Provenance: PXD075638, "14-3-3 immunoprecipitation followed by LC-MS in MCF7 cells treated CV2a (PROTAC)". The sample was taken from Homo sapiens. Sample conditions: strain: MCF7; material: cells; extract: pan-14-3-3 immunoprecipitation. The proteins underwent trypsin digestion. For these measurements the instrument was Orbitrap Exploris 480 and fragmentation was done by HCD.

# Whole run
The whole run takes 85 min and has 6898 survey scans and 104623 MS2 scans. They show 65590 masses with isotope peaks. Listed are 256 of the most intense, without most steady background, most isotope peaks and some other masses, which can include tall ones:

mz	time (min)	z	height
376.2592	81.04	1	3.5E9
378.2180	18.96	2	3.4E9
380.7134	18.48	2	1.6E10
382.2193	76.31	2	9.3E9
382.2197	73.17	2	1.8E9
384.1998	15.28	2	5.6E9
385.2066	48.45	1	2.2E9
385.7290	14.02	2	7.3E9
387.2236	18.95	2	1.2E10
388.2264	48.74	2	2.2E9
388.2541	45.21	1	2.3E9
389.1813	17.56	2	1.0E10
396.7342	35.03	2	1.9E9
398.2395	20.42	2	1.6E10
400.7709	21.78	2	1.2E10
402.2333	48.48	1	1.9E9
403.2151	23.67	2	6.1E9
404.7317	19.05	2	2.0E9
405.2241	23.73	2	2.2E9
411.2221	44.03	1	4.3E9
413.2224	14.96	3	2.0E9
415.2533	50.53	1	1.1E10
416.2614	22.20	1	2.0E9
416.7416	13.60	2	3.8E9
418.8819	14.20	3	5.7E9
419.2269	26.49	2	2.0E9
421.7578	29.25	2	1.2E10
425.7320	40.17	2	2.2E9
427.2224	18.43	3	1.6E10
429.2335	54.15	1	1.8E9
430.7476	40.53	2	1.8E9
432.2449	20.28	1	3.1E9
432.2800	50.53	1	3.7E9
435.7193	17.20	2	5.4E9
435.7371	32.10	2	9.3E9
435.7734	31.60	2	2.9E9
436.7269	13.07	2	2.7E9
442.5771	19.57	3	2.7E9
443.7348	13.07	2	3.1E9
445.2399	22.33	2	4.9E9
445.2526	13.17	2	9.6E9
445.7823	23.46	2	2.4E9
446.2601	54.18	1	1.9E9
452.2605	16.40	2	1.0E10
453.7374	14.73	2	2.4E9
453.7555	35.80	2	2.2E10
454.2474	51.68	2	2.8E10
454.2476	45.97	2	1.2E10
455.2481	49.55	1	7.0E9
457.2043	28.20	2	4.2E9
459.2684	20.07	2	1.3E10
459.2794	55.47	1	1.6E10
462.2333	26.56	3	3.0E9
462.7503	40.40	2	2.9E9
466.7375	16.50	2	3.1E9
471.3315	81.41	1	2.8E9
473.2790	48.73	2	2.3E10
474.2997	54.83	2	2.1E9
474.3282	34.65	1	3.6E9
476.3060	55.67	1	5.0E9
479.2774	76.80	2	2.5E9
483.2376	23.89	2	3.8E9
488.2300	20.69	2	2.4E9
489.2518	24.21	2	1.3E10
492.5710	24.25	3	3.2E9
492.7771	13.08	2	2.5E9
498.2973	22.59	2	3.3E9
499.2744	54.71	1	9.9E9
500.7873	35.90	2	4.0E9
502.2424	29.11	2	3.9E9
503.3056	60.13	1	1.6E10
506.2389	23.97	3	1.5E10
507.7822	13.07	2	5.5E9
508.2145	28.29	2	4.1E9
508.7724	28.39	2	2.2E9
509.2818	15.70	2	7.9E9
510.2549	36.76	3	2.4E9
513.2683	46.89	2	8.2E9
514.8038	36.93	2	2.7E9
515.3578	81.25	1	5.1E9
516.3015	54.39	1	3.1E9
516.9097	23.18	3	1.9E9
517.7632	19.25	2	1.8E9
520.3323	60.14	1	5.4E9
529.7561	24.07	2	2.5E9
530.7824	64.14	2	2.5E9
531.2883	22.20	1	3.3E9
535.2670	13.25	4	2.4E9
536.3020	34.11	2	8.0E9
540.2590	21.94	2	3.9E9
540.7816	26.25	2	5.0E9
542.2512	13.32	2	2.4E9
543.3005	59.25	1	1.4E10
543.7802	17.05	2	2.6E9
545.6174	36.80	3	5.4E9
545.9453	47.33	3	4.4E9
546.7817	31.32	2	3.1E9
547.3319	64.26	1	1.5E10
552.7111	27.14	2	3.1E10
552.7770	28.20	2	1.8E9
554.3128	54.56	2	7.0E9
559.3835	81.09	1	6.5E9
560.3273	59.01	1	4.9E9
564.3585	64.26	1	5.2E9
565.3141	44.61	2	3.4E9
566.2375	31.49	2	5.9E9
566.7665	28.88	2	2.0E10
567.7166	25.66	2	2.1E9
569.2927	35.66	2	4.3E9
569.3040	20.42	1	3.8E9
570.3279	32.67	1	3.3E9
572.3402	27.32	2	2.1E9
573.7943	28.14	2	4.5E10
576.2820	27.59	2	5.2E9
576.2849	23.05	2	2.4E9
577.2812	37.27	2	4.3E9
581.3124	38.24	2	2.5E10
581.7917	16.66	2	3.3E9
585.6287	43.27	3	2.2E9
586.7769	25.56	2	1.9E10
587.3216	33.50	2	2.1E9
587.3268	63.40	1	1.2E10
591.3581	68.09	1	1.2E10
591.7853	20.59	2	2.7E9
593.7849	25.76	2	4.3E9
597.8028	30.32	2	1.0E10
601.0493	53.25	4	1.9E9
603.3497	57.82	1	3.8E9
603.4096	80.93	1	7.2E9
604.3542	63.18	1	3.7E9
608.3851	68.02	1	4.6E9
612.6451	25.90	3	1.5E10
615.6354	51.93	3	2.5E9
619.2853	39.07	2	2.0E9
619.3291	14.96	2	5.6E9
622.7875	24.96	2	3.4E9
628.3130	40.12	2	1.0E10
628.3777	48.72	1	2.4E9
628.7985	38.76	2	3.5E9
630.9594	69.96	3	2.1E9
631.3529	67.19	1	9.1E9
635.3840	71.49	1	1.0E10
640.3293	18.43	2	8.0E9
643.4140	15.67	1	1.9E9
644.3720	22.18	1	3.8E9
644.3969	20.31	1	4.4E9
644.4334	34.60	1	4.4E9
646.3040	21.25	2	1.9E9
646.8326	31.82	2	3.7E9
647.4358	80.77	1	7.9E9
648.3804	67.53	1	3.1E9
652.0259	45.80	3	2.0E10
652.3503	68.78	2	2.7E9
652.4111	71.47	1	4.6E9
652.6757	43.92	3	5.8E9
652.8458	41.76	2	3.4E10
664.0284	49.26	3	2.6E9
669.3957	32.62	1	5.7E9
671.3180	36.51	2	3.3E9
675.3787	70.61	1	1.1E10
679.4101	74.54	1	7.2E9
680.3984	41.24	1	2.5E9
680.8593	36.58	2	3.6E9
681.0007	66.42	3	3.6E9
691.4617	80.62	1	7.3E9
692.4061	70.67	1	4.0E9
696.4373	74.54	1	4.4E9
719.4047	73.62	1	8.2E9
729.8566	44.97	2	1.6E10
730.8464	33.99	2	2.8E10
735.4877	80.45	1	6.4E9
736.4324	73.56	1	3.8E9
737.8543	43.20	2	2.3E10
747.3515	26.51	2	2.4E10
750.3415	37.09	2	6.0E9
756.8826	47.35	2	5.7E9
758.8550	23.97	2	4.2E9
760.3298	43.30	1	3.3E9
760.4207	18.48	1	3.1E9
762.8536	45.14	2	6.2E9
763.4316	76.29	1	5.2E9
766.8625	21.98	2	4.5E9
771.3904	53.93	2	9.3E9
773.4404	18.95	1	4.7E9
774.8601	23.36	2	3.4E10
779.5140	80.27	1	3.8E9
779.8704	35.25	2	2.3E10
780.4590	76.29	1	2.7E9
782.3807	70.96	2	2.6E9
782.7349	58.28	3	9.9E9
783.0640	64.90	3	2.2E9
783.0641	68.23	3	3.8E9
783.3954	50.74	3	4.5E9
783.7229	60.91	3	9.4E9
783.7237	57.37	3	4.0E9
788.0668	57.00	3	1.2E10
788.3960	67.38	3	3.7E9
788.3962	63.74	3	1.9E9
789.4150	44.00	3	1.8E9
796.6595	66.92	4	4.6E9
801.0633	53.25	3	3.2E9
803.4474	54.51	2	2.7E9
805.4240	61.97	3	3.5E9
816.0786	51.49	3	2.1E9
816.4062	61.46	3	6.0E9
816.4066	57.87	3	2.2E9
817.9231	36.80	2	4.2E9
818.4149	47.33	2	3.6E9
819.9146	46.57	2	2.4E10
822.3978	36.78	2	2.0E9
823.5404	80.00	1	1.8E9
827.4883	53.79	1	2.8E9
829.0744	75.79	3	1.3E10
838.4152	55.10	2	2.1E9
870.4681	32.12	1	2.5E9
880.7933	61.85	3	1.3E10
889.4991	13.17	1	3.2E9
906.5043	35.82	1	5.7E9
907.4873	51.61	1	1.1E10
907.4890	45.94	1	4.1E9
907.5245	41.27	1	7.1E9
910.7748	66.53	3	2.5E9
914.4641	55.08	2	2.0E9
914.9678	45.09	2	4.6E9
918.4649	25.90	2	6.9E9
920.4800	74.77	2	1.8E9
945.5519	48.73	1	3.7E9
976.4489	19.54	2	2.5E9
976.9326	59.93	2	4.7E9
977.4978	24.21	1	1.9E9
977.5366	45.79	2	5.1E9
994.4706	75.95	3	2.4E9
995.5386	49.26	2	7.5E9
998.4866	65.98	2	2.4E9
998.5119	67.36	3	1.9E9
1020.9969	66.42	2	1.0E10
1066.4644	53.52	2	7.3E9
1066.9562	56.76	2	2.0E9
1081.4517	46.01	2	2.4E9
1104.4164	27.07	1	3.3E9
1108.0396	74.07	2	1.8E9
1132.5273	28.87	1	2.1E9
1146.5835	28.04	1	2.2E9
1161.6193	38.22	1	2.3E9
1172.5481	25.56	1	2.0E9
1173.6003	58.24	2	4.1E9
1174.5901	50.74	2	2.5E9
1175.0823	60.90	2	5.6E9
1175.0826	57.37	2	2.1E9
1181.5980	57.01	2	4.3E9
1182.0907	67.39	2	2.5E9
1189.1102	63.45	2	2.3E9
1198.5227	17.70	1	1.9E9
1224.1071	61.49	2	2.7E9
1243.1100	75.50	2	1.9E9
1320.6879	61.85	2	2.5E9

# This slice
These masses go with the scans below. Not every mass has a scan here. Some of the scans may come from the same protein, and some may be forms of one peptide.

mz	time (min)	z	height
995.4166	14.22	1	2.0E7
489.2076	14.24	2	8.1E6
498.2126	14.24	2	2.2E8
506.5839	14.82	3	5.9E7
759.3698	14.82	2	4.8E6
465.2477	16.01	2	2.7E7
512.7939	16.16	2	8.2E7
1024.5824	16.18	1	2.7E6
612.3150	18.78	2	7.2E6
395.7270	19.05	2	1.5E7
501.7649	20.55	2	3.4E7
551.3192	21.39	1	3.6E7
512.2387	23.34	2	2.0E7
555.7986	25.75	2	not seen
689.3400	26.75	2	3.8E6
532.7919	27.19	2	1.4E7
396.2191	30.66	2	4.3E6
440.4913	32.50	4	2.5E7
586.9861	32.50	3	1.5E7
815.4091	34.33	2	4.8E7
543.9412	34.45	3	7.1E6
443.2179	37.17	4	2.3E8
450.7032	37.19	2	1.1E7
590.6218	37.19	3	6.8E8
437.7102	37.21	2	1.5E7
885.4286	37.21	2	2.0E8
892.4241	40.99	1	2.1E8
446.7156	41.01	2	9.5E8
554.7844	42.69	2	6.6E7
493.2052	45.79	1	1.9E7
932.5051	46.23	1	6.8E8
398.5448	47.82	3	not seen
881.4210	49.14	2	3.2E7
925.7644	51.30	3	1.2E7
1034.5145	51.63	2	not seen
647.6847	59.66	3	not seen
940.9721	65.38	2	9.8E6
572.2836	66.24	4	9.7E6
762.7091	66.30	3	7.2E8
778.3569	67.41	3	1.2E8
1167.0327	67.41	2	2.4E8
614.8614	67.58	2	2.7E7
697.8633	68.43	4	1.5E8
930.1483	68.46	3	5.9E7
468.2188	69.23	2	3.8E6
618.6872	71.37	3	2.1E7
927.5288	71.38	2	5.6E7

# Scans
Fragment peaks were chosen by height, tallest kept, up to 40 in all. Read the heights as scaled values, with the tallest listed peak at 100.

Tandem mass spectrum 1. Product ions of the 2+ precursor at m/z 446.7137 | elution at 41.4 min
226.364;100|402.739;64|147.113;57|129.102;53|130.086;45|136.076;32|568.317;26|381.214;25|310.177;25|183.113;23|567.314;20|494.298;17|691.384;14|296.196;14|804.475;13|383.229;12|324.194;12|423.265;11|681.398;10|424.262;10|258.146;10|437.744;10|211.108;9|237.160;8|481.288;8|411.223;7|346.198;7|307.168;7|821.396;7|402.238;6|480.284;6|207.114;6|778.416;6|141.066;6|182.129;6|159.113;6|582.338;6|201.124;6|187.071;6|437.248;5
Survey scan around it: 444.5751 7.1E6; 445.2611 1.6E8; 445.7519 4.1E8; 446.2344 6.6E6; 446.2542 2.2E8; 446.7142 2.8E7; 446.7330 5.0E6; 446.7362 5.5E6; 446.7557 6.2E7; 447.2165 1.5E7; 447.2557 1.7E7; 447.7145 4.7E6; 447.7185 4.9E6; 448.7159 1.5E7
Fragment assignments: 147.113 y_1 +K | 821.396 y_6 | 187.071 b_2 +AD | 129.102 y_1-H2O | 130.086 y_1-NH3
Proposed peptides:
- ADEWLMK	fairly confident
From: Myosin-9 (MYH9, P35579) (or a close relative)

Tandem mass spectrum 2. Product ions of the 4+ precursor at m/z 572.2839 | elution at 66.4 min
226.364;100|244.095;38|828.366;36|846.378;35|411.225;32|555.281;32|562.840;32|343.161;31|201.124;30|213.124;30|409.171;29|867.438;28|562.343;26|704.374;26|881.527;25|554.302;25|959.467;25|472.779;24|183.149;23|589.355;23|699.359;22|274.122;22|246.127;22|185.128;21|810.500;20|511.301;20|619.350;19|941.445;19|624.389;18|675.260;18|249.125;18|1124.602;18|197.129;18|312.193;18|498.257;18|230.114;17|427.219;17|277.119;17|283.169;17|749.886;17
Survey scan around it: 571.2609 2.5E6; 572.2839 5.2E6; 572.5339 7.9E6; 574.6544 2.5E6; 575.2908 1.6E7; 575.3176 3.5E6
Fragment assignments: 511.301 y_4 | 624.389 y_5 +L | 881.527 y_8 +ASV | 1124.602 y_10 +NE | 619.350 y_11++ +L | 699.359 y_12++ +C[Carbamidomethyl] | 749.886 y_13++ +T | 675.260 b_6 | 554.302 y_10-NH3++ | 201.124 a_2
Proposed peptides:
- VEDMAELTC[Carbamidomethyl]LNEASVLHNLK	fairly confident
From: Myosin-9 (MYH9, P35579) (or a close relative)

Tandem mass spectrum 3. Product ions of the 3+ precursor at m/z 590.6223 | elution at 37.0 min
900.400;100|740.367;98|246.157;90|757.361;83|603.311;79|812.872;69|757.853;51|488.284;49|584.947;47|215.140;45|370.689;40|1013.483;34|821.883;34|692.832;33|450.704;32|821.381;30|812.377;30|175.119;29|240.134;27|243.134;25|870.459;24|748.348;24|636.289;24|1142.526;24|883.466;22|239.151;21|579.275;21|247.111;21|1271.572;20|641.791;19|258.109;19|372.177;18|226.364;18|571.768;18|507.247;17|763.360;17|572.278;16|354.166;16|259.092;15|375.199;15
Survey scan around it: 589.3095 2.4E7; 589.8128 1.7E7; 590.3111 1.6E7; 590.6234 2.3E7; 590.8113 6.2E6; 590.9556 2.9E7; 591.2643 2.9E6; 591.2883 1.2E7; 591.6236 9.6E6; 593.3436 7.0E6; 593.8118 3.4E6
Fragment assignments: 175.119 y_1 +R | 246.157 y_2 +A | 375.199 y_3 +E | 488.284 y_4 +L | 603.311 y_5 +D | 740.367 y_6 +H | 370.689 y_6++ | 900.400 y_7 +C[Carbamidomethyl] | 450.704 y_7++ | 1013.483 y_8 +I | 507.247 y_8++ | 1142.526 y_9 +E | 571.768 y_9++ | 1271.572 y_10 +E | 636.289 y_10++ | 692.832 y_11++ +L | 821.381 y_13++ +QE | 870.459 b_7 | 641.791 b_10++ +C[Carbamidomethyl]HD | 748.348 y_12-H2O++ | 812.377 y_13-H2O++ | 812.872 y_13-NH3++ | 239.151 b_2-H2O | 240.134 b_2-NH3 | 584.947 p-NH3+++ | 215.140 int. EL-CO | 243.134 int. EL | 258.109 int. QE | 259.092 int. EE | 354.166 int. ELE-H2O | 372.177 int. ELE | 821.883 y_13++ isotope
Proposed peptides:
- KQELEEIC[Carbamidomethyl]HDLEAR	confident
From: Myosin-9 (MYH9, P35579)

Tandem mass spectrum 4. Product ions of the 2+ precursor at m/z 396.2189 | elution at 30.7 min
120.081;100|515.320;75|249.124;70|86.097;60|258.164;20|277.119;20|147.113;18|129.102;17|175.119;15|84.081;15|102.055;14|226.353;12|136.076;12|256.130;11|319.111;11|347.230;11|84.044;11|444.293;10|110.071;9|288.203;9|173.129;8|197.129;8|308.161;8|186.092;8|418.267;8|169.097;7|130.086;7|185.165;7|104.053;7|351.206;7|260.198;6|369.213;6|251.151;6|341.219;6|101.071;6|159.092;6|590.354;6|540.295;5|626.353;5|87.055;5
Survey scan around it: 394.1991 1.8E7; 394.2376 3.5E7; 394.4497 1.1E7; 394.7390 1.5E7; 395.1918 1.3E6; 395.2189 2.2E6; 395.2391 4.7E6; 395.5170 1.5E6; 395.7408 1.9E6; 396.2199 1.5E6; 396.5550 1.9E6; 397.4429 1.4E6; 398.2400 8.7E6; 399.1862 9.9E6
Fragment assignments: 147.113 y_1 +K | 260.198 y_2 +L | 347.230 y_3 +S | 418.267 y_4 +A | 515.320 y_5 +P | 258.164 y_5++ | 277.119 b_2 +FE | 129.102 y_1-H2O | 130.086 y_1-NH3 | 626.353 y_6-H2O | 249.124 a_2 | 169.097 int. PA | 256.130 int. PAS | 369.213 int. PASL | 84.044 imm E-H2O | 84.081 imm K-NH3 | 86.097 imm L/I | 102.055 imm E | 120.081 imm F
Proposed peptides:
- FEPASLK	confident
From: Myosin-9 (MYH9, P35579)

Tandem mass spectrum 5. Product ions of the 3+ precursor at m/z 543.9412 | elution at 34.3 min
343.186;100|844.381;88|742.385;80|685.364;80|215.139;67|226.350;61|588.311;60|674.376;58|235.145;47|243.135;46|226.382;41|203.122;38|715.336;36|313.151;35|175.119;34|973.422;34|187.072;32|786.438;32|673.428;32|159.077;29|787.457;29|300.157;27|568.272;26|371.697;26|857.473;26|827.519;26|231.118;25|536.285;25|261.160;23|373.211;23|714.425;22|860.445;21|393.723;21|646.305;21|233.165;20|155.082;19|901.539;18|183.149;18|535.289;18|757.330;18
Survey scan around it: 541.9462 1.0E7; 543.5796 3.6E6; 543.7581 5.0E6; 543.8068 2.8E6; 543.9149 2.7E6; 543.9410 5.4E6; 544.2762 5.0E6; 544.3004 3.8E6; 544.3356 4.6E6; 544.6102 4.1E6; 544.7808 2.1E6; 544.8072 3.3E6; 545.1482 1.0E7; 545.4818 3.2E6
Fragment assignments: 175.119 y_1 +R | 588.311 y_6 | 685.364 y_7 +P | 343.186 y_7++ | 742.385 y_8 +G | 371.697 y_8++ | 300.157 int. EAV
Proposed peptides:
- EQTVSETLGPGGEAVR	fairly confident
From: Protein FAM83H (FAM83H, Q6ZRV2)

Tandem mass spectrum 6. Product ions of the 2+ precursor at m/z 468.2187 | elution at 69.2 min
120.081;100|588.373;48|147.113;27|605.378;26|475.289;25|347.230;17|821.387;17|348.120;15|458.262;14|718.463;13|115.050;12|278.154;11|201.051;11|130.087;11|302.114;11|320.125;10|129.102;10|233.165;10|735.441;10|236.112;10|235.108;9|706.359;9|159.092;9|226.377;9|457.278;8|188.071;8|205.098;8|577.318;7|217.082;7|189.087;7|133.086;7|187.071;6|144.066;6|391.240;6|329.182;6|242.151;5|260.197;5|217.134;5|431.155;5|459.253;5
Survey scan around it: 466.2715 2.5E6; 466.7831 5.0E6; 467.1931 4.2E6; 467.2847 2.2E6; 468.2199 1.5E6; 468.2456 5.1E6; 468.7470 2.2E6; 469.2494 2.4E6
Fragment assignments: 147.113 y_1 +K | 278.154 y_2 +M | 391.240 y_3 +L | 577.318 y_4 +W | 706.359 y_5 +E | 821.387 y_6 +D | 115.050 b_1 +[Carbamyl]-A | 129.102 y_1-H2O | 130.087 y_1-NH3 | 159.092 imm W
Proposed peptides:
- [Carbamyl]-ADEWLMK	fairly confident
From: Myosin-9 (MYH9, P35579) (or a close relative)

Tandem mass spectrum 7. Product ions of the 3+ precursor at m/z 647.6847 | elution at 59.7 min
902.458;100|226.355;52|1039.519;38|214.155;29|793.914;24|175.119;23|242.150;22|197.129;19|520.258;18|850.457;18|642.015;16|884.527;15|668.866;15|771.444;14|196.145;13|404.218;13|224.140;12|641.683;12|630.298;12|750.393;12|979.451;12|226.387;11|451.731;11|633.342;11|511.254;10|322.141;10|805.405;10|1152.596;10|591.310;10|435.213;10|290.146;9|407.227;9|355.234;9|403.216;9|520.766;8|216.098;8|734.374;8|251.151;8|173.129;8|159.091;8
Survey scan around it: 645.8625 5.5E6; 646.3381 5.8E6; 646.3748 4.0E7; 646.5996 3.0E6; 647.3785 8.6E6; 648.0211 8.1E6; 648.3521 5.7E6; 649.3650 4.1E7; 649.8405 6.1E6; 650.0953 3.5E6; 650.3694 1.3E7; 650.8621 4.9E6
Fragment assignments: 175.119 y_1 +R | 290.146 y_2 +D | 734.374 y_6 | 805.405 y_7 +A | 902.458 y_8 +P | 451.731 y_8++ | 1039.519 y_9 +H | 520.258 y_9++ | 1152.596 y_10 +I | 633.342 y_11++ +L | 668.866 y_12++ +A | 750.393 y_13++ +Y | 793.914 y_14++ +S | 850.457 y_15++ +L | 242.150 b_2 +QL | 355.234 b_3 +L | 511.254 y_9-H2O++ | 224.140 b_2-H2O | 771.444 b_7-H2O | 884.527 b_8-H2O | 214.155 a_2 | 641.683 p-H2O+++ | 642.015 p-NH3+++ | 251.151 int. IH | 322.141 int. SYA
Proposed peptides:
- QLLSYALIHPATTLEDR	confident
From: Protein Smaug homolog 2 (SAMD4B, Q5PRF9)

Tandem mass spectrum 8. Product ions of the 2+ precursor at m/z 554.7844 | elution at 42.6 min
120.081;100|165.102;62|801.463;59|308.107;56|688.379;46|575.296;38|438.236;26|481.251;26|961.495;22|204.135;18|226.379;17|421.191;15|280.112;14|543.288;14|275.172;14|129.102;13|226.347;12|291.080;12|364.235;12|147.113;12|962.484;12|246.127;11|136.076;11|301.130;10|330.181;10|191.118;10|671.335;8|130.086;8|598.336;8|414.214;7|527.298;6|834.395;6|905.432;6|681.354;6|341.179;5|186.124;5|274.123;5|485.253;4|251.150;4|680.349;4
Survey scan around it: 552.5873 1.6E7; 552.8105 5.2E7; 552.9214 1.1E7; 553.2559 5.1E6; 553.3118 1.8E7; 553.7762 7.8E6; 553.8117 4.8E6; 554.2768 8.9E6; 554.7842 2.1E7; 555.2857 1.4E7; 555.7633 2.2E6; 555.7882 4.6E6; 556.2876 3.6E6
Fragment assignments: 147.113 y_1 +K | 204.135 y_2 +G | 275.172 y_3 +A | 438.236 y_4 +Y | 575.296 y_5 +H | 688.379 y_6 +I | 801.463 y_7 +I | 961.495 y_8 +C[Carbamidomethyl] | 481.251 y_8++ | 308.107 b_2 +FC[Carbamidomethyl] | 421.191 b_3 +I | 671.335 b_5 +IH | 834.395 b_6 +Y | 905.432 b_7 +A | 129.102 y_1-H2O | 130.086 y_1-NH3 | 186.124 y_2-H2O | 280.112 a_2 | 246.127 int. C[Carbamidomethyl]I-CO | 251.150 int. IH | 274.123 int. C[Carbamidomethyl]I | 301.130 int. HY | 364.235 int. IIH | 414.214 int. IHY | 485.253 int. IHYA | 527.298 int. IIHY | 120.081 imm F | 136.076 imm Y
Proposed peptides:
- FC[Carbamidomethyl]IIHYAGK	confident
From: Myosin-9 (MYH9, P35579) (or a close relative)

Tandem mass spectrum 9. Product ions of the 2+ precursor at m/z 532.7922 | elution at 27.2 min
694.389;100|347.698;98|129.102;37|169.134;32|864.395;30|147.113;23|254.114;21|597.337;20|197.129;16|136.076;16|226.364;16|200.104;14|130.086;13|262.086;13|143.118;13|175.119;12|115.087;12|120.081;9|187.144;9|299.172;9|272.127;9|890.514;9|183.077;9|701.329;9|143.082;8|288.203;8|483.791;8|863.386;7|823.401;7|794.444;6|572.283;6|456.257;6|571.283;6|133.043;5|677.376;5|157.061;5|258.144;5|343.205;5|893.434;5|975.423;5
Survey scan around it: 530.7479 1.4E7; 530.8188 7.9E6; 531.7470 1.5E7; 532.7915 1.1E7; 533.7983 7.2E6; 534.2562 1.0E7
Fragment assignments: 175.119 y_1 +R | 597.337 y_5 | 299.172 y_5++ | 694.389 y_6 +P | 347.698 y_6++ | 890.514 y_8 +PV | 272.127 b_3 +SSP | 157.061 b_2-H2O | 254.114 b_3-H2O | 169.134 int. PV-CO | 197.129 int. PV
Proposed peptides:
- SSPVPPVPER	confident
From: Protein FAM83H (FAM83H, Q6ZRV2)

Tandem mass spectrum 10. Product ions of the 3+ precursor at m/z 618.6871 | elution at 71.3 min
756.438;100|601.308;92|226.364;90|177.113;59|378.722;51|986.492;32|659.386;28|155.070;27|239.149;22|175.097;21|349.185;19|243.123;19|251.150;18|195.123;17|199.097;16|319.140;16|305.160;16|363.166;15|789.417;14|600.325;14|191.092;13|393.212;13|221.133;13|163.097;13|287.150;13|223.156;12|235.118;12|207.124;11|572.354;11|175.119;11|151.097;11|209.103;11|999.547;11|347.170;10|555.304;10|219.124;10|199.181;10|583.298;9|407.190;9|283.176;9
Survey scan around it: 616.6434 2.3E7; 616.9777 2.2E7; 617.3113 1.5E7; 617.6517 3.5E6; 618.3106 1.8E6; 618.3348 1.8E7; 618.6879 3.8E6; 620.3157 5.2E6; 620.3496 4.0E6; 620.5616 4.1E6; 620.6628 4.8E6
Fragment assignments: 175.119 y_1 +R | 572.354 y_6 | 659.386 y_7 +S | 756.438 y_8 +P | 378.722 y_8++ | 789.417 b_7 | 999.547 b_9 +PL | 199.181 a_2 | 347.170 int. FAQ
Proposed peptides:
- ILFAQSEPLVPSAAALAR	fairly confident
From: Protein FAM83H (FAM83H, Q6ZRV2)

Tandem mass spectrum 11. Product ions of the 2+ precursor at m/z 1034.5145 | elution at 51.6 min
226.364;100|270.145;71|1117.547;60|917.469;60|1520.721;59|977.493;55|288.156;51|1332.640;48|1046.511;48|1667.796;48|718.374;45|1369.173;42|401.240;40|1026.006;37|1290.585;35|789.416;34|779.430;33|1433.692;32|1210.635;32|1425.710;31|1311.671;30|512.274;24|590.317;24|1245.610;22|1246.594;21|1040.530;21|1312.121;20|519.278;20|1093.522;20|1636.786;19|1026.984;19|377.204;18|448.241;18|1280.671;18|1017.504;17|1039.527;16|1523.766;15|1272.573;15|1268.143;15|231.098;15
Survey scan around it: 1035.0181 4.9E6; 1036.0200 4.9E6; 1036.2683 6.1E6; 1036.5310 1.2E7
Fragment assignments: 377.204 y_3 +TEK | 448.241 y_4 +A | 519.278 y_5 +A | 590.317 y_6 +A | 718.374 y_8 +GA | 789.416 y_9 +A | 917.469 y_11 +GA | 1046.511 y_12 +E | 1117.547 y_13 +A | 1245.610 y_14 +Q | 1332.640 y_15 +S | 1433.692 y_16 +T | 1520.721 y_17 +S | 1667.796 y_18 +F | 288.156 b_3 +SSL | 401.240 b_4 +I | 270.145 b_3-H2O | 1026.006 p-NH3++ | 231.098 int. TE
Proposed peptides:
- SSLIFSTSQAEGAAGAAAATEK	confident
From: Protein FAM83H (FAM83H, Q6ZRV2)

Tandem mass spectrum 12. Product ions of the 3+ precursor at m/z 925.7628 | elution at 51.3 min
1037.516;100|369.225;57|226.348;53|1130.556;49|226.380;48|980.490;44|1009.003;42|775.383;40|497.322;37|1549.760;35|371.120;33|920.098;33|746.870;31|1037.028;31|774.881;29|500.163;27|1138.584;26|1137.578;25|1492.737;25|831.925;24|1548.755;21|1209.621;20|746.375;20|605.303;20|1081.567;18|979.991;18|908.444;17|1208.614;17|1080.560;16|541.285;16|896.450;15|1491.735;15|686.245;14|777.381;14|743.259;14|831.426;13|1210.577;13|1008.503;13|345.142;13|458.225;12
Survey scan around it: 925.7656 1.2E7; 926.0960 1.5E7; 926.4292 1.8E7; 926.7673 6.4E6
Fragment assignments: 369.225 y_3 +PPR | 497.322 y_4 +K | 1080.560 y_9 | 1137.578 y_10 +G | 1208.614 y_11 +A | 1491.735 y_14 +PGE | 746.375 y_14++ | 1548.755 y_15 +G | 774.881 y_15++ | 831.426 y_16++ +L | 979.991 y_19++ +PAE | 1008.503 y_20++ +G | 371.120 b_4-NH3 | 500.163 b_5-NH3 | 686.245 b_6-NH3 | 743.259 b_7-NH3 | 920.098 p-NH3+++ | 746.870 y_14++ isotope | 775.383 y_15++ isotope | 831.925 y_16++ isotope | 1081.567 y_9 isotope | 1138.584 y_10 isotope | 1209.621 y_11 isotope | 1492.737 y_14 isotope | 1549.760 y_15 isotope
Proposed peptides:
- QGSDEWGGPAELGPGEAGPGWQDKPPR	fairly confident
From: Protein Smaug homolog 2 (SAMD4B, Q5PRF9)

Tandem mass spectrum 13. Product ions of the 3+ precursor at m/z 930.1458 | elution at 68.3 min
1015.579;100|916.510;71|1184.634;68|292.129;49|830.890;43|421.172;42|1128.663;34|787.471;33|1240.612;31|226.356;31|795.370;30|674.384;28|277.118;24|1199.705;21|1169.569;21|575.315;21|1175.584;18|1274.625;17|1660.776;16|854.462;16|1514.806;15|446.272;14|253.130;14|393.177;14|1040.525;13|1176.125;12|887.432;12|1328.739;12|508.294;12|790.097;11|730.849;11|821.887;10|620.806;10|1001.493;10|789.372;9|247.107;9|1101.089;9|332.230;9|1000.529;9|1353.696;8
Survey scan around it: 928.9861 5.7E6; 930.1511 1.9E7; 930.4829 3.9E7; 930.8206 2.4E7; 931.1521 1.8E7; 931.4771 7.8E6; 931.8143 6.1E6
Fragment assignments: 332.230 y_3 +GKK | 446.272 y_4 +N | 575.315 y_5 +E | 674.384 y_6 +V | 787.471 y_7 +L | 916.510 y_8 +E | 1015.579 y_9 +V | 508.294 y_9++ | 1128.663 y_10 +I | 1199.705 y_11 +A | 1328.739 y_12 +E | 1514.806 y_14 +GE | 1000.529 y_18++ | 1184.634 y_22++ | 292.129 b_3 +SGF | 421.172 b_4 +E | 789.372 b_8 | 1274.625 b_12 | 730.849 b_14++ +GE | 795.370 b_15++ +E | 1660.776 b_16 +A | 830.890 b_16++ | 887.432 b_17++ +I | 1001.493 b_19++ +VE | 1176.125 y_22-NH3++ | 821.887 b_16-H2O++ | 393.177 a_4 | 277.118 int. FE
Proposed peptides:
- SGFEPASLKEEVGEEAIVELVENGKK	confident
From: Myosin-9 (MYH9, P35579)

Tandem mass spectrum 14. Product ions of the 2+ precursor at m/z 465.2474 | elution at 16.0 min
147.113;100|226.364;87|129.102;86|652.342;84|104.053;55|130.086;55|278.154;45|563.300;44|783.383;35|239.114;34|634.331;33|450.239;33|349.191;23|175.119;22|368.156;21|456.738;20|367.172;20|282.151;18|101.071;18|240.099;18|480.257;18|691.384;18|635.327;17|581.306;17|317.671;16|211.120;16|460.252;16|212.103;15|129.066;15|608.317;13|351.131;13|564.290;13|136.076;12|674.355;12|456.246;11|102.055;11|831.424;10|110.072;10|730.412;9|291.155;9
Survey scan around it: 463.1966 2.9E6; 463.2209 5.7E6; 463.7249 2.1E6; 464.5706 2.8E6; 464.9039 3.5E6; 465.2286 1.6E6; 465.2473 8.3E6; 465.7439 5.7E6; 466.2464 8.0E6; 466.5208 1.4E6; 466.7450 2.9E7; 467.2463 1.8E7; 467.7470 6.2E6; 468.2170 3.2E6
Fragment assignments: -
Proposed peptides: unknown

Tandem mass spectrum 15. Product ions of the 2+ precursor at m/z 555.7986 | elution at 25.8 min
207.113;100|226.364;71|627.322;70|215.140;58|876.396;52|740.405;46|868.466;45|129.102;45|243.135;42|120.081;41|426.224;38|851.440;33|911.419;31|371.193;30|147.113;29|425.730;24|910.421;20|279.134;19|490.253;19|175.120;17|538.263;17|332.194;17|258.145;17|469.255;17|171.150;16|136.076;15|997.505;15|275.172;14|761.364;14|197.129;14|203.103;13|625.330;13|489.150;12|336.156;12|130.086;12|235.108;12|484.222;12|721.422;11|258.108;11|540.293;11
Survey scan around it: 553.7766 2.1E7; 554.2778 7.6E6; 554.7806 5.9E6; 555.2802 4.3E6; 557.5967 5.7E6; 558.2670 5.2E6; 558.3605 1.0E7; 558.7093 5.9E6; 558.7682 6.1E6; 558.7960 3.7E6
Fragment assignments: 147.113 y_1 +K | 275.172 y_2 +Q | 332.194 y_3 +G | 469.255 y_4 +H | 540.293 y_5 +A | 627.322 y_6 +S | 740.405 y_7 +I | 868.466 y_8 +Q | 997.505 y_9 +E | 243.135 b_2 +LE | 371.193 b_3 +Q | 129.102 y_1-H2O | 130.086 y_1-NH3 | 258.145 y_2-NH3 | 851.440 y_8-NH3 | 425.730 y_8-H2O++ | 426.224 y_8-NH3++ | 490.253 y_9-H2O++ | 215.140 a_2 | 258.108 int. EQ
Proposed peptides:
- LEQISAHGQK	confident
From: Protein FAM83H (FAM83H, Q6ZRV2)

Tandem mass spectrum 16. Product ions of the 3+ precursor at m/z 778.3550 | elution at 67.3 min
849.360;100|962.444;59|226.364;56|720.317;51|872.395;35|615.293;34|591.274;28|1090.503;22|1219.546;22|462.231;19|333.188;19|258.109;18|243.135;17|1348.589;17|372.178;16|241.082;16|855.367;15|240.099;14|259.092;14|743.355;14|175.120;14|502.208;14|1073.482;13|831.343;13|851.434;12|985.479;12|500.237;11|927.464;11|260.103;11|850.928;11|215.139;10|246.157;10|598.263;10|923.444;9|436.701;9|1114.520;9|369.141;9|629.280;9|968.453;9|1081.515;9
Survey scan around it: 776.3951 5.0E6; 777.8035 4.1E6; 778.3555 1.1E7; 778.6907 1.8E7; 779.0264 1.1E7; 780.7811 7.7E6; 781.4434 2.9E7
Fragment assignments: 175.120 y_1 +R | 246.157 y_2 +A | 333.188 y_3 +S | 462.231 y_4 +E | 591.274 y_5 +E | 720.317 y_6 +E | 849.360 y_7 +E | 962.444 y_8 +L | 1090.503 y_9 +Q | 1219.546 y_10 +E | 1348.589 y_11 +E | 502.208 b_4 | 615.293 b_5 +I | 743.355 b_6 +Q | 872.395 b_7 +E | 985.479 b_8 +L | 1114.520 b_9 +E | 831.343 y_7-H2O | 1073.482 y_9-NH3 | 598.263 b_5-NH3 | 855.367 b_7-NH3 | 968.453 b_8-NH3 | 215.139 int. EL-CO | 240.099 int. QE-H2O | 241.082 int. EE-H2O | 243.135 int. EL | 258.109 int. QE | 259.092 int. EE | 372.178 int. ELE | 500.237 int. QELE
Proposed peptides:
- MQQNIQELEEQLEEEESAR	confident
From: Myosin-9 (MYH9, P35579)

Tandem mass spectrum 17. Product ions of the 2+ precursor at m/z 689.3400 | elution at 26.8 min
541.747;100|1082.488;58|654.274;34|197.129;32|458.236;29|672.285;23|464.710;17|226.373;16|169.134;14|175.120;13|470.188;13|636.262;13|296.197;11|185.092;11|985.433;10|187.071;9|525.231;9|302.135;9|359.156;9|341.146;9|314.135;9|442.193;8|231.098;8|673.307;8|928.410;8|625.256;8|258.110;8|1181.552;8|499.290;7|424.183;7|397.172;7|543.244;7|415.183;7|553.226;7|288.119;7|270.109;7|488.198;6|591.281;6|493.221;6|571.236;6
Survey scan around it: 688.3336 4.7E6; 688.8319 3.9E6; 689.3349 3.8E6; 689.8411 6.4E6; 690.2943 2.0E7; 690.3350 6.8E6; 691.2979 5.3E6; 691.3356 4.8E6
Fragment assignments: 175.120 y_1 +R | 458.236 y_4 +GPE | 928.410 y_10 | 464.710 y_10++ | 985.433 y_11 +G | 493.221 y_11++ | 1082.488 y_12 +P | 541.747 y_12++ | 1181.552 y_13 +V | 591.281 y_13++ | 197.129 b_2 +VP | 296.197 b_3 +V | 169.134 a_2 | 270.109 int. N[Deamidated]GP
Proposed peptides:
- VPVPGPGSGGN[Deamidated]GPER	fairly confident
From: Protein FAM83H (FAM83H, Q6ZRV2)

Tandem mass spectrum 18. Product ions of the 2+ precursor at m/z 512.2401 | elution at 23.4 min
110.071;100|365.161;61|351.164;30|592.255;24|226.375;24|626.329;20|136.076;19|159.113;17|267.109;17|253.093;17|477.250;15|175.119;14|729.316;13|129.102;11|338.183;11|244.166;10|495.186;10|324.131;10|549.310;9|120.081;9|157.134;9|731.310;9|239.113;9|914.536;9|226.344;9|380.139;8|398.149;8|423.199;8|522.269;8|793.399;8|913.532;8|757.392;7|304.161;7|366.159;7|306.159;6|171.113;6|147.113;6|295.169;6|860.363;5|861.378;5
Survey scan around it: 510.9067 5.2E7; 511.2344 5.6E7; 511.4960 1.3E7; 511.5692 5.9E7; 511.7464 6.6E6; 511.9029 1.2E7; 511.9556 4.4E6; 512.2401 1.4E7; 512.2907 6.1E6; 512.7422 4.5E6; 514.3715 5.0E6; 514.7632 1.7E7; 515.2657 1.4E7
Fragment assignments: 295.169 y_2 +IY | 626.329 y_5 +PPH | 267.109 b_2 +HE | 398.149 b_3 +M | 592.255 b_5 +PP | 729.316 b_6 +H | 365.161 b_6++ | 380.139 b_3-H2O | 239.113 a_2 | 110.071 imm H | 136.076 imm Y
Proposed peptides:
- HEMPPHIY	fairly confident
From: Myosin-9 (MYH9, P35579) (or a close relative)

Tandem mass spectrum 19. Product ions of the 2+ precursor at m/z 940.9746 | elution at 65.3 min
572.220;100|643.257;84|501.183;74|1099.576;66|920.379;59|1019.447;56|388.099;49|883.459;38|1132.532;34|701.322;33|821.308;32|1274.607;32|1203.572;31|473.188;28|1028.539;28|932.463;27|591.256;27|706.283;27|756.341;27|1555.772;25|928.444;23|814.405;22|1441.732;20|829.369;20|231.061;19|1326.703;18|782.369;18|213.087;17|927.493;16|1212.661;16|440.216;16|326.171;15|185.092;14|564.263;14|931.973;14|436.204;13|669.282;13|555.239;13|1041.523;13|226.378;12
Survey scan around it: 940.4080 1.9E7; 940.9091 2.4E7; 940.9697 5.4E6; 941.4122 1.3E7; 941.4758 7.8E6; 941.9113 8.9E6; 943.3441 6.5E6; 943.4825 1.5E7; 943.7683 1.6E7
Fragment assignments: 436.204 y_4 | 564.263 y_5 +Q | 701.322 y_6 +H | 814.405 y_7 +L | 927.493 y_8 +L | 1028.539 y_9 +T | 1099.576 y_10 +A | 1212.661 y_11 +I | 1326.703 y_12 +N | 1441.732 y_13 +D | 1555.772 y_14 +N | 883.459 y_16++ +PL | 213.087 b_2 +DP | 326.171 b_3 +L | 440.216 b_4 +N | 555.239 b_5 +D | 669.282 b_6 +N | 782.369 b_7 +I | 185.092 a_2 | 931.973 p-H2O++ | 932.463 p-NH3++
Proposed peptides:
- DPLNDNIATLLHQSSDK	confident
From: Myosin-9 (MYH9, P35579)

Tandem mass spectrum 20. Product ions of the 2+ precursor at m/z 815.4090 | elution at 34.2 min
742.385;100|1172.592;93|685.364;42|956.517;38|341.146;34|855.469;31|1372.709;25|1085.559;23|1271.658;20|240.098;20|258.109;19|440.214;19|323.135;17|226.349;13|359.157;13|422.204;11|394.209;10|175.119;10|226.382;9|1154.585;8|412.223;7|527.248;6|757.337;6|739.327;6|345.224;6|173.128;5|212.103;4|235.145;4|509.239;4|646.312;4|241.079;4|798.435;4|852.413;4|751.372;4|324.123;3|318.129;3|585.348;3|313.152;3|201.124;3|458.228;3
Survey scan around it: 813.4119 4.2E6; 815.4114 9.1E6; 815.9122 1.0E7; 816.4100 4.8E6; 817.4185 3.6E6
Same neutral mass as scan 5, at another charge and at about the same time. Recurring here: scan 5's y_1, y_7 and y_8.
Fragment assignments: 175.119 y_1 +R | 345.224 y_3 +AV | 685.364 y_7 | 742.385 y_8 +G | 855.469 y_9 +L | 956.517 y_10 +T | 1085.559 y_11 +E | 1172.592 y_12 +S | 1271.658 y_13 +V | 1372.709 y_14 +T | 258.109 b_2 +EQ | 359.157 b_3 +T | 458.228 b_4 +V | 1154.585 y_12-H2O | 240.098 b_2-H2O | 241.079 b_2-NH3 | 341.146 b_3-H2O | 440.214 b_4-H2O | 527.248 b_5-H2O | 757.337 b_7-H2O | 173.128 int. TV-CO | 201.124 int. TV | 212.103 int. GPG | 318.129 int. SET
Proposed peptides:
- EQTVSETLGPGGEAVR	confident
From: Protein FAM83H (FAM83H, Q6ZRV2)

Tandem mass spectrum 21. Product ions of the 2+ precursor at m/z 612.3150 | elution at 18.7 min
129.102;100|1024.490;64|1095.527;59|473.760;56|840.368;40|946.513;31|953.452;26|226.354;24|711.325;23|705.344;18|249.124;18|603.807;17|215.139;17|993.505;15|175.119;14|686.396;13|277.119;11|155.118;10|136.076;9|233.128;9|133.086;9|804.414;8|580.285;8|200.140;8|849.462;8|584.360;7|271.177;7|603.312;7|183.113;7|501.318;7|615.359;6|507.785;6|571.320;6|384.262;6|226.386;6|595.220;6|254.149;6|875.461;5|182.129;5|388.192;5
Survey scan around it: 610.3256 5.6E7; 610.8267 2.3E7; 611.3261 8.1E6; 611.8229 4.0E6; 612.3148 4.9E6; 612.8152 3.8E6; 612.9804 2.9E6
Fragment assignments: 175.119 y_1 +R | 580.285 y_4 +QNY | 711.325 y_5 +M | 840.368 y_6 +E | 953.452 y_7 +L | 1024.490 y_8 +A | 1095.527 y_9 +A | 200.140 b_2 +KA | 271.177 b_3 +A | 384.262 b_4 +L | 182.129 b_2-H2O | 183.113 b_2-NH3 | 254.149 b_3-NH3 | 603.312 p-H2O++ | 603.807 p-NH3++ | 136.076 imm Y
Proposed peptides:
- KAALEMQNYR	confident
From: Protein Smaug homolog 2 (SAMD4B, Q5PRF9)

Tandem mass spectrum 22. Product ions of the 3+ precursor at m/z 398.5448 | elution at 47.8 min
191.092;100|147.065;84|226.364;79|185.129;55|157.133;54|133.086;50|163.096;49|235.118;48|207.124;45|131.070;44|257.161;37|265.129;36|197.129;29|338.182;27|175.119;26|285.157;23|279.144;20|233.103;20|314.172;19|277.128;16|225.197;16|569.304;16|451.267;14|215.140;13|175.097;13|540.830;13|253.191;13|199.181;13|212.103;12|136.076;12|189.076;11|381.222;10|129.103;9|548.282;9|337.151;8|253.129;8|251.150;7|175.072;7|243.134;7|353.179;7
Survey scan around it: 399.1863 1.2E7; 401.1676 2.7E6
Fragment assignments: 175.119 y_1 +R | 338.182 y_2 +Y | 451.267 y_3 +L | 185.129 b_2 +AL | 314.172 b_3 +E | 548.282 y_4-NH3 | 157.133 a_2 | 136.076 imm Y
Proposed peptides:
- ALELDSNLYR	confident
From: Myosin-9 (MYH9, P35579)

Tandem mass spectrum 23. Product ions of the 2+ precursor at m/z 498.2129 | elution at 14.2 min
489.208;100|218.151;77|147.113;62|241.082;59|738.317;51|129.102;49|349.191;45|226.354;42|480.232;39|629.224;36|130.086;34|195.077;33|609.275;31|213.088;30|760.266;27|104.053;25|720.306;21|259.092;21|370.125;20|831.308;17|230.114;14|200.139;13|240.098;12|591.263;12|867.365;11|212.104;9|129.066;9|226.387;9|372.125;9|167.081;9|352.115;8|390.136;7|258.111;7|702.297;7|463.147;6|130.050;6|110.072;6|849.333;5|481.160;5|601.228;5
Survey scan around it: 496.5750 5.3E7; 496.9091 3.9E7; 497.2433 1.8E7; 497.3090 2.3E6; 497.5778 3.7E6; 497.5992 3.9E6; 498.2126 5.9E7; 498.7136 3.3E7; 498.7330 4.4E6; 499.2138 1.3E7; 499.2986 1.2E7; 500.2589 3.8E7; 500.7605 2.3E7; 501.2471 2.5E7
Fragment assignments: 147.113 y_1 +K | 218.151 y_2 +A | 349.191 y_3 +M | 480.232 y_4 +M | 609.275 y_5 +E | 738.317 y_6 +E | 867.365 y_7 +E | 258.111 b_2 +QE | 129.102 y_1-H2O | 130.086 y_1-NH3 | 200.139 y_2-H2O | 591.263 y_5-H2O | 720.306 y_6-H2O | 240.098 b_2-H2O | 241.082 b_2-NH3 | 370.125 b_3-NH3 | 629.224 b_5-H2O | 760.266 b_6-H2O | 831.308 b_7-H2O | 230.114 a_2 | 489.208 p-H2O++ | 259.092 int. EE | 372.125 int. EEM-H2O | 390.136 int. EEM | 104.053 imm M
Proposed peptides:
- QEEEMMAK	confident
From: Myosin-9 (MYH9, P35579)

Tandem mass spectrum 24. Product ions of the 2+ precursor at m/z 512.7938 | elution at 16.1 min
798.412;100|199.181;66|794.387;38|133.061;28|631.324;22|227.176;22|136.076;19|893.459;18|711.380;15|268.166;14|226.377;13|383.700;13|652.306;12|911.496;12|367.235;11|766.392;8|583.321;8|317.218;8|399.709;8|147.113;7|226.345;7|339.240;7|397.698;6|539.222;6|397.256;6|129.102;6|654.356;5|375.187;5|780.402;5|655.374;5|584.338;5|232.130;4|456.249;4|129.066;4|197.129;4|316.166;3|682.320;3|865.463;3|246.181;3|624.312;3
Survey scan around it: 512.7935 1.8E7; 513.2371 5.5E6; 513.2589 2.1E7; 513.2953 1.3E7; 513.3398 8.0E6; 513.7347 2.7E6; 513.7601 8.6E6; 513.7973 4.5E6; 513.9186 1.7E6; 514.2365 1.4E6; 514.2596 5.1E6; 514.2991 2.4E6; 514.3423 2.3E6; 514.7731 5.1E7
Fragment assignments: 147.113 y_1 +K | 397.256 y_3 +HL | 583.321 y_5 +GE | 654.356 y_6 +A | 711.380 y_7 +G | 798.412 y_8 +S | 399.709 y_8++ | 911.496 y_9 +L | 456.249 y_9++ | 227.176 b_2 +LL | 129.102 y_1-H2O | 780.402 y_8-H2O | 199.181 a_2 | 129.066 int. GA
Proposed peptides:
- LLSGAGEHLK	confident
From: Myosin-9 (MYH9, P35579) (or a close relative)

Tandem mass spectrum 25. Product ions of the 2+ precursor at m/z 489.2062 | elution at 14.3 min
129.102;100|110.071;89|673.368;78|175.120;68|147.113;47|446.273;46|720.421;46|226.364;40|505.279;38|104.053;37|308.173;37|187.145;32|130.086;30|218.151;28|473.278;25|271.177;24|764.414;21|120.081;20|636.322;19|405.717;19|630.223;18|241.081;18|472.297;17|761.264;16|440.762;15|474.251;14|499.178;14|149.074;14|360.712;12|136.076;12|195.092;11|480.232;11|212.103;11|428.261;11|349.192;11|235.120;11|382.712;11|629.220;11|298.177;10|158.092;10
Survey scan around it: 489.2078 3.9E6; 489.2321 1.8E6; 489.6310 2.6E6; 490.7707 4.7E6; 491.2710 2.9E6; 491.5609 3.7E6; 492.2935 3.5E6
Fragment assignments: 147.113 y_1 +K | 218.151 y_2 +A | 349.192 y_3 +M | 480.232 y_4 +M | 629.220 b_5 | 129.102 y_1-H2O | 130.086 y_1-NH3 | 241.081 b_2-NH3 | 104.053 imm M
Proposed peptides:
- QEE[Dehydrated]EMMAK	tentative
- QEEE[Dehydrated]MMAK	tentative
The doubt is over which residue is modified.
From: Myosin-9 (MYH9, P35579)

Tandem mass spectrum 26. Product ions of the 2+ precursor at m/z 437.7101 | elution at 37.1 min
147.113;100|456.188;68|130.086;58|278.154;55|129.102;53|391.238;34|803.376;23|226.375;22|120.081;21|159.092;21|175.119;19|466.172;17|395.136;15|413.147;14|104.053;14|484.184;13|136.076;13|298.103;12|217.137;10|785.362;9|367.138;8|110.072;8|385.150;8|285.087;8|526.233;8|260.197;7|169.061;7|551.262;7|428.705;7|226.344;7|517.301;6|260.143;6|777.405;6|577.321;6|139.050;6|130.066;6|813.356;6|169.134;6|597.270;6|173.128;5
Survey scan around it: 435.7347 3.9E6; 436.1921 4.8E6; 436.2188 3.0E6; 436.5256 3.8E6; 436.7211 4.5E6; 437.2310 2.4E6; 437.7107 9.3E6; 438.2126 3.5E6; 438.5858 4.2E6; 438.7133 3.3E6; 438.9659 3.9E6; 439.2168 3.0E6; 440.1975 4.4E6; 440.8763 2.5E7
Against scan 1, this peptide measures about 18.01 Da lighter. Recurring here: that scan's y_1. Moved by the same mass: scan 1's b_2 to 169.061, y_6 to 803.376.
Fragment assignments: 147.113 y_1 +K | 278.154 y_2 +M | 391.238 y_3 +L | 577.321 y_4 +W | 803.376 y_6 +D[Dehydrated]E | 169.061 b_2 +AD[Dehydrated] | 298.103 b_3 +E | 484.184 b_4 +W | 597.270 b_5 +L | 129.102 y_1-H2O | 130.086 y_1-NH3 | 260.143 y_2-H2O | 785.362 y_6-H2O | 466.172 b_4-H2O | 456.188 a_4 | 428.705 p-H2O++ | 395.136 int. D[Dehydrated]EW-H2O | 413.147 int. D[Dehydrated]EW | 526.233 int. D[Dehydrated]EWL | 104.053 imm M | 159.092 imm W
Proposed peptides:
- AD[Dehydrated]EWLMK	fairly confident
- ADE[Dehydrated]WLMK	doubtful
The doubt is over which residue is modified.
From: Myosin-9 (MYH9, P35579) (or a close relative)

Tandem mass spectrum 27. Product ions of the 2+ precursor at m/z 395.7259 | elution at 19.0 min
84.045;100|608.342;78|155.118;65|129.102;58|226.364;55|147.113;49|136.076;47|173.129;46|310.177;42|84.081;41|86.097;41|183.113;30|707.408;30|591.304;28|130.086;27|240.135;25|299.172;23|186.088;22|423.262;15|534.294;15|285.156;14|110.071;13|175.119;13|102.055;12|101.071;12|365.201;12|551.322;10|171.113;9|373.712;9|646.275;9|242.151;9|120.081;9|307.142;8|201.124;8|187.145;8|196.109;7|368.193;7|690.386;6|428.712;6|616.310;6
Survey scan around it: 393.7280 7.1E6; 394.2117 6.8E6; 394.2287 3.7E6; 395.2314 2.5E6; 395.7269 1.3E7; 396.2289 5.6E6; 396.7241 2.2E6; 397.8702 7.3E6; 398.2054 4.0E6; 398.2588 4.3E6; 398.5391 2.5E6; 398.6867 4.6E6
Fragment assignments: 147.113 y_1 +K | 310.177 y_2 +Y | 423.262 y_3 +L | 551.322 y_4 +Q | 608.342 y_5 +G | 707.408 y_6 +V | 183.113 b_2 +T[Dehydrated]V | 240.135 b_3 +G | 368.193 b_4 +Q | 129.102 y_1-H2O | 130.086 y_1-NH3 | 534.294 y_4-NH3 | 690.386 y_6-NH3 | 155.118 a_2 | 186.088 int. GQ | 242.151 int. QL | 285.156 int. VGQ | 299.172 int. GQL | 84.045 imm Q-NH3 | 84.081 imm K-NH3 | 86.097 imm L/I | 101.071 imm Q | 136.076 imm Y
Proposed peptides:
- T[Dehydrated]VGQLYK	fairly confident
From: Myosin-9 (MYH9, P35579) (or a close relative)

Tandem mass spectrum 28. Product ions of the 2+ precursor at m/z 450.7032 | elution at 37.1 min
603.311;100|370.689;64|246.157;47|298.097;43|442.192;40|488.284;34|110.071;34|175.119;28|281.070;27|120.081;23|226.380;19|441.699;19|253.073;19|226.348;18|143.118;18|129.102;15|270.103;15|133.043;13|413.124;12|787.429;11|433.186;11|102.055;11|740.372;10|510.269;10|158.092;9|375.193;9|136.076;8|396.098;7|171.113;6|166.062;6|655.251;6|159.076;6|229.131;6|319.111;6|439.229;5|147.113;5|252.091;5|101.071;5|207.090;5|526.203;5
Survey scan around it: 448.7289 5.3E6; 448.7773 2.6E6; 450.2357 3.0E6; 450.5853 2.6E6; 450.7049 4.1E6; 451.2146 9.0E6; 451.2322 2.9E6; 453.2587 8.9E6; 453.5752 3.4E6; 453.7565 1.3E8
Relative to scan 3, the neutral mass is about 869.45 Da lighter. The two peak together, so the shorter may have broken off the longer in the ion source. The peaks in common include scan 3's y_1, y_2, y_4, y_5, y_6 and y_6++.
Fragment assignments: 175.119 y_1 +R | 246.157 y_2 +A | 488.284 y_4 +LE | 603.311 y_5 +D | 740.372 y_6 +H | 370.689 y_6++ | 298.097 b_2 +C[Carbamidomethyl]H | 413.124 b_3 +D | 526.203 b_4 +L | 655.251 b_5 +E | 158.092 y_1-NH3 | 229.131 y_2-NH3 | 133.043 a_1 | 270.103 a_2 | 441.699 p-H2O++ | 442.192 p-NH3++ | 102.055 imm E | 110.071 imm H
Proposed peptides:
- C[Carbamidomethyl]HDLEAR	confident
From: Myosin-9 (MYH9, P35579)

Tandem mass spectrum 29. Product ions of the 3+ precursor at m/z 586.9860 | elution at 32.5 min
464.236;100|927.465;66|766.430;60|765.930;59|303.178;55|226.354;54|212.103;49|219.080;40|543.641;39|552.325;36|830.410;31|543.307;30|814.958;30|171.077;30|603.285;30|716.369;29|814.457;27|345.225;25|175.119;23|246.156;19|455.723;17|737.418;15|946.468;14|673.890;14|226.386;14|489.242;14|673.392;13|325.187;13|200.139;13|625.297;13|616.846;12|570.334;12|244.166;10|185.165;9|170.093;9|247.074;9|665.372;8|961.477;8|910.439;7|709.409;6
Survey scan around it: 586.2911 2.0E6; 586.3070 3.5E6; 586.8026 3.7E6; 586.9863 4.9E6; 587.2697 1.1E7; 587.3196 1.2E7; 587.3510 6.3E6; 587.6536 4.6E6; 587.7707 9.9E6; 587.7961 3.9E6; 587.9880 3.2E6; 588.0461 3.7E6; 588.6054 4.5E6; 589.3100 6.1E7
Fragment assignments: 175.119 y_1 +R | 552.325 y_10++ | 616.846 y_11++ +E | 673.392 y_12++ +L | 737.418 y_14++ +GA | 765.930 y_15++ +G | 814.457 y_16++ +P | 543.307 y_16+++ | 543.641 y_16+++ isotope | 673.890 y_12++ isotope | 766.430 y_15++ isotope | 814.958 y_16++ isotope
Proposed peptides:
- MPGGALEPHAGLRPLSR	fairly confident
From: Protein FAM83H (FAM83H, Q6ZRV2)

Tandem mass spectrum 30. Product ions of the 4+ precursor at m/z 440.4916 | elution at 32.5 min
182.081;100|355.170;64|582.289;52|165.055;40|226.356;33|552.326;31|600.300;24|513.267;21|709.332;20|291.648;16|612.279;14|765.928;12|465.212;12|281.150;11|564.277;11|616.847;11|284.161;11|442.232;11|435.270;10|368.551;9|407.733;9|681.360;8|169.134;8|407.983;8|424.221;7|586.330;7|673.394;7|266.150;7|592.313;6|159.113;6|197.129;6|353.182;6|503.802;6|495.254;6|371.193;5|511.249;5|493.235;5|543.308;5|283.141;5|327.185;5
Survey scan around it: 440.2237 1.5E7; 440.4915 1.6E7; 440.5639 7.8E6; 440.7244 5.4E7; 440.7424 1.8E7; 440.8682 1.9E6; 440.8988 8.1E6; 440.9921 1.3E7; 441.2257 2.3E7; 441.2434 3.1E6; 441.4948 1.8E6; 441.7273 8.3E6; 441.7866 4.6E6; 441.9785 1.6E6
The same neutral mass as scan 29, in a different charge state and at about the same time. The peaks in common include scan 29's y_10++, y_11++, y_12++, y_15++ and y_16+++.
Fragment assignments: 435.270 y_8++ | 503.802 y_9++ +H | 552.326 y_10++ +P | 368.551 y_10+++ | 616.847 y_11++ +E | 673.394 y_12++ +L | 765.928 y_15++ +GGA | 543.308 y_16+++ +P | 407.733 y_16++++ | 407.983 y_16++++ isotope
Proposed peptides:
- MPGGALEPHAGLRPLSR	fairly confident
From: Protein FAM83H (FAM83H, Q6ZRV2)

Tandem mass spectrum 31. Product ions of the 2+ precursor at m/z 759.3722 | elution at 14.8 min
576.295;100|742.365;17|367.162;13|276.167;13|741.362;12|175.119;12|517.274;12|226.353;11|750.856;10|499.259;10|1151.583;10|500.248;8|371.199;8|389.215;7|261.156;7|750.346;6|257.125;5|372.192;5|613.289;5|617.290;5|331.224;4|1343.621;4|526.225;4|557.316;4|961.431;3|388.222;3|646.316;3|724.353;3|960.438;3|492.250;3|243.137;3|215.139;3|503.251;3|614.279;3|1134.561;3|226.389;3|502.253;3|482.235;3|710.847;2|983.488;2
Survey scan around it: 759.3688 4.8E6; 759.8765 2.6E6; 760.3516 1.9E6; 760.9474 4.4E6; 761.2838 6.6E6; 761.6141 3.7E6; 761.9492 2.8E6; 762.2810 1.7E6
Fragment assignments: 175.119 y_1 +R | 331.224 y_2 +R | 557.316 y_4 +PE | 983.488 y_8 | 492.250 y_8++ | 1151.583 y_10 +PA | 576.295 y_10++ | 710.847 y_13++ +GPD | 367.162 b_4 | 961.431 b_10 | 1343.621 b_13 +PER | 1134.561 y_10-NH3 | 750.856 p-NH3++
Proposed peptides:
- PGPDPAPEAEPERR	fairly confident
From: Protein FAM83H (FAM83H, Q6ZRV2)

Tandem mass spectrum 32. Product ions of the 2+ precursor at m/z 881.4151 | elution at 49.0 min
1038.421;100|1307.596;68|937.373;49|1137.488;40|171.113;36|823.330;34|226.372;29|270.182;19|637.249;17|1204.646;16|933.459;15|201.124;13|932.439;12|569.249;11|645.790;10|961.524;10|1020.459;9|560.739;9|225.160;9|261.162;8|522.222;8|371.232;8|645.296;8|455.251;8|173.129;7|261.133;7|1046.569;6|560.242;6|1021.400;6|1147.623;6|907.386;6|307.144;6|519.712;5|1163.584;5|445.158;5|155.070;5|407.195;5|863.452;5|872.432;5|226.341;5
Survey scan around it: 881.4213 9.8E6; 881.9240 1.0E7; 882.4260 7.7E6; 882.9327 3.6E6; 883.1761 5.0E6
Fragment assignments: -
Proposed peptides: unknown

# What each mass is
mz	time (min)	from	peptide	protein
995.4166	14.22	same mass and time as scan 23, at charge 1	QEEEMMAK	MYH9
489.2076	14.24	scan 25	QEE[Dehydrated]EMMAK (site uncertain)	MYH9
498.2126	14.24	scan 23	QEEEMMAK	MYH9
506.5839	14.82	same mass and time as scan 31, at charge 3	PGPDPAPEAEPERR	FAM83H
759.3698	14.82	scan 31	PGPDPAPEAEPERR	FAM83H
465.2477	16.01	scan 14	not assigned	-
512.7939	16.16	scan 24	LLSGAGEHLK	MYH9 (or a close relative)
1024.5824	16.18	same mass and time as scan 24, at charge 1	LLSGAGEHLK	MYH9 (or a close relative)
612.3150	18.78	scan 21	KAALEMQNYR	SAMD4B
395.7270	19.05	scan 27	T[Dehydrated]VGQLYK	MYH9 (or a close relative)
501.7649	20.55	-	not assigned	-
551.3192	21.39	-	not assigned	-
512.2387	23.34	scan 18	HEMPPHIY	MYH9 (or a close relative)
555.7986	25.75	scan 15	LEQISAHGQK	FAM83H
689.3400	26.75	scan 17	VPVPGPGSGGN[Deamidated]GPER	FAM83H
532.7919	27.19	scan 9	SSPVPPVPER	FAM83H
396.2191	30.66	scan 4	FEPASLK	MYH9
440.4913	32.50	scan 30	MPGGALEPHAGLRPLSR	FAM83H
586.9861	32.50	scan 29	MPGGALEPHAGLRPLSR	FAM83H
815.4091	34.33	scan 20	EQTVSETLGPGGEAVR	FAM83H
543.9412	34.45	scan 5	EQTVSETLGPGGEAVR	FAM83H
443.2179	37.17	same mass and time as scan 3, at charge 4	KQELEEIC[Carbamidomethyl]HDLEAR	MYH9
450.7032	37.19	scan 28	C[Carbamidomethyl]HDLEAR	MYH9
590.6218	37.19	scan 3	KQELEEIC[Carbamidomethyl]HDLEAR	MYH9
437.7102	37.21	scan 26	AD[Dehydrated]EWLMK (site uncertain)	MYH9 (or a close relative)
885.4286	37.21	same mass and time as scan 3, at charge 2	KQELEEIC[Carbamidomethyl]HDLEAR	MYH9
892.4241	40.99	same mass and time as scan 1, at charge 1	ADEWLMK	MYH9 (or a close relative)
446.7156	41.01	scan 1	ADEWLMK	MYH9 (or a close relative)
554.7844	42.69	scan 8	FC[Carbamidomethyl]IIHYAGK	MYH9 (or a close relative)
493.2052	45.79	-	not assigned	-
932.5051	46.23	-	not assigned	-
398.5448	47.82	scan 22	ALELDSNLYR	MYH9
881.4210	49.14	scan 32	not assigned	-
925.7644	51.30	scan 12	QGSDEWGGPAELGPGEAGPGWQDKPPR	SAMD4B
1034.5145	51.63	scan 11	SSLIFSTSQAEGAAGAAAATEK	FAM83H
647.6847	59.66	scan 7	QLLSYALIHPATTLEDR	SAMD4B
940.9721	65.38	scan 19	DPLNDNIATLLHQSSDK	MYH9
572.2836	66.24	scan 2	VEDMAELTC[Carbamidomethyl]LNEASVLHNLK	MYH9 (or a close relative)
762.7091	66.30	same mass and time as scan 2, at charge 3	VEDMAELTC[Carbamidomethyl]LNEASVLHNLK	MYH9 (or a close relative)
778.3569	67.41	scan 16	MQQNIQELEEQLEEEESAR	MYH9
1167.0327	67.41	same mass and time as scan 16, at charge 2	MQQNIQELEEQLEEEESAR	MYH9
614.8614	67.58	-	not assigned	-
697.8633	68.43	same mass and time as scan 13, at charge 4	SGFEPASLKEEVGEEAIVELVENGKK	MYH9
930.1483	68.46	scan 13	SGFEPASLKEEVGEEAIVELVENGKK	MYH9
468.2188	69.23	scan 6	[Carbamyl]-ADEWLMK	MYH9 (or a close relative)
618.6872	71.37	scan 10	ILFAQSEPLVPSAAALAR	FAM83H
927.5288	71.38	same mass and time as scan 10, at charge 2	ILFAQSEPLVPSAAALAR	FAM83H

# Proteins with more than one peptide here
- Scans 1, 2, 3, 4, 6, 8, 13, 16, 18, 19, 22, 23, 24, 25, 26, 27 and 28: 14 peptides of Myosin-9 (MYH9, P35579). These scans cover residues 39-64, 83-102, 144-151, 280-289, 568-576, 581-587, 590-606, 645-651, 746-755, 843-850, 910-923 and 941-959 of its 1960 residues. 6 of the peptides could also come from a close relative.
- Scans 5, 9, 10, 11, 15, 17, 20, 29, 30 and 31: 8 peptides of Protein FAM83H (FAM83H, Q6ZRV2). These scans cover residues 276-293, 362-378, 556-569, 640-654, 684-705, 712-727, 924-933 and 1044-1053 of its 1179 residues.
- Scans 7, 12 and 21: 3 peptides of Protein Smaug homolog 2 (SAMD4B, Q5PRF9). These scans cover residues 124-140, 170-196 and 537-546 of its 694 residues.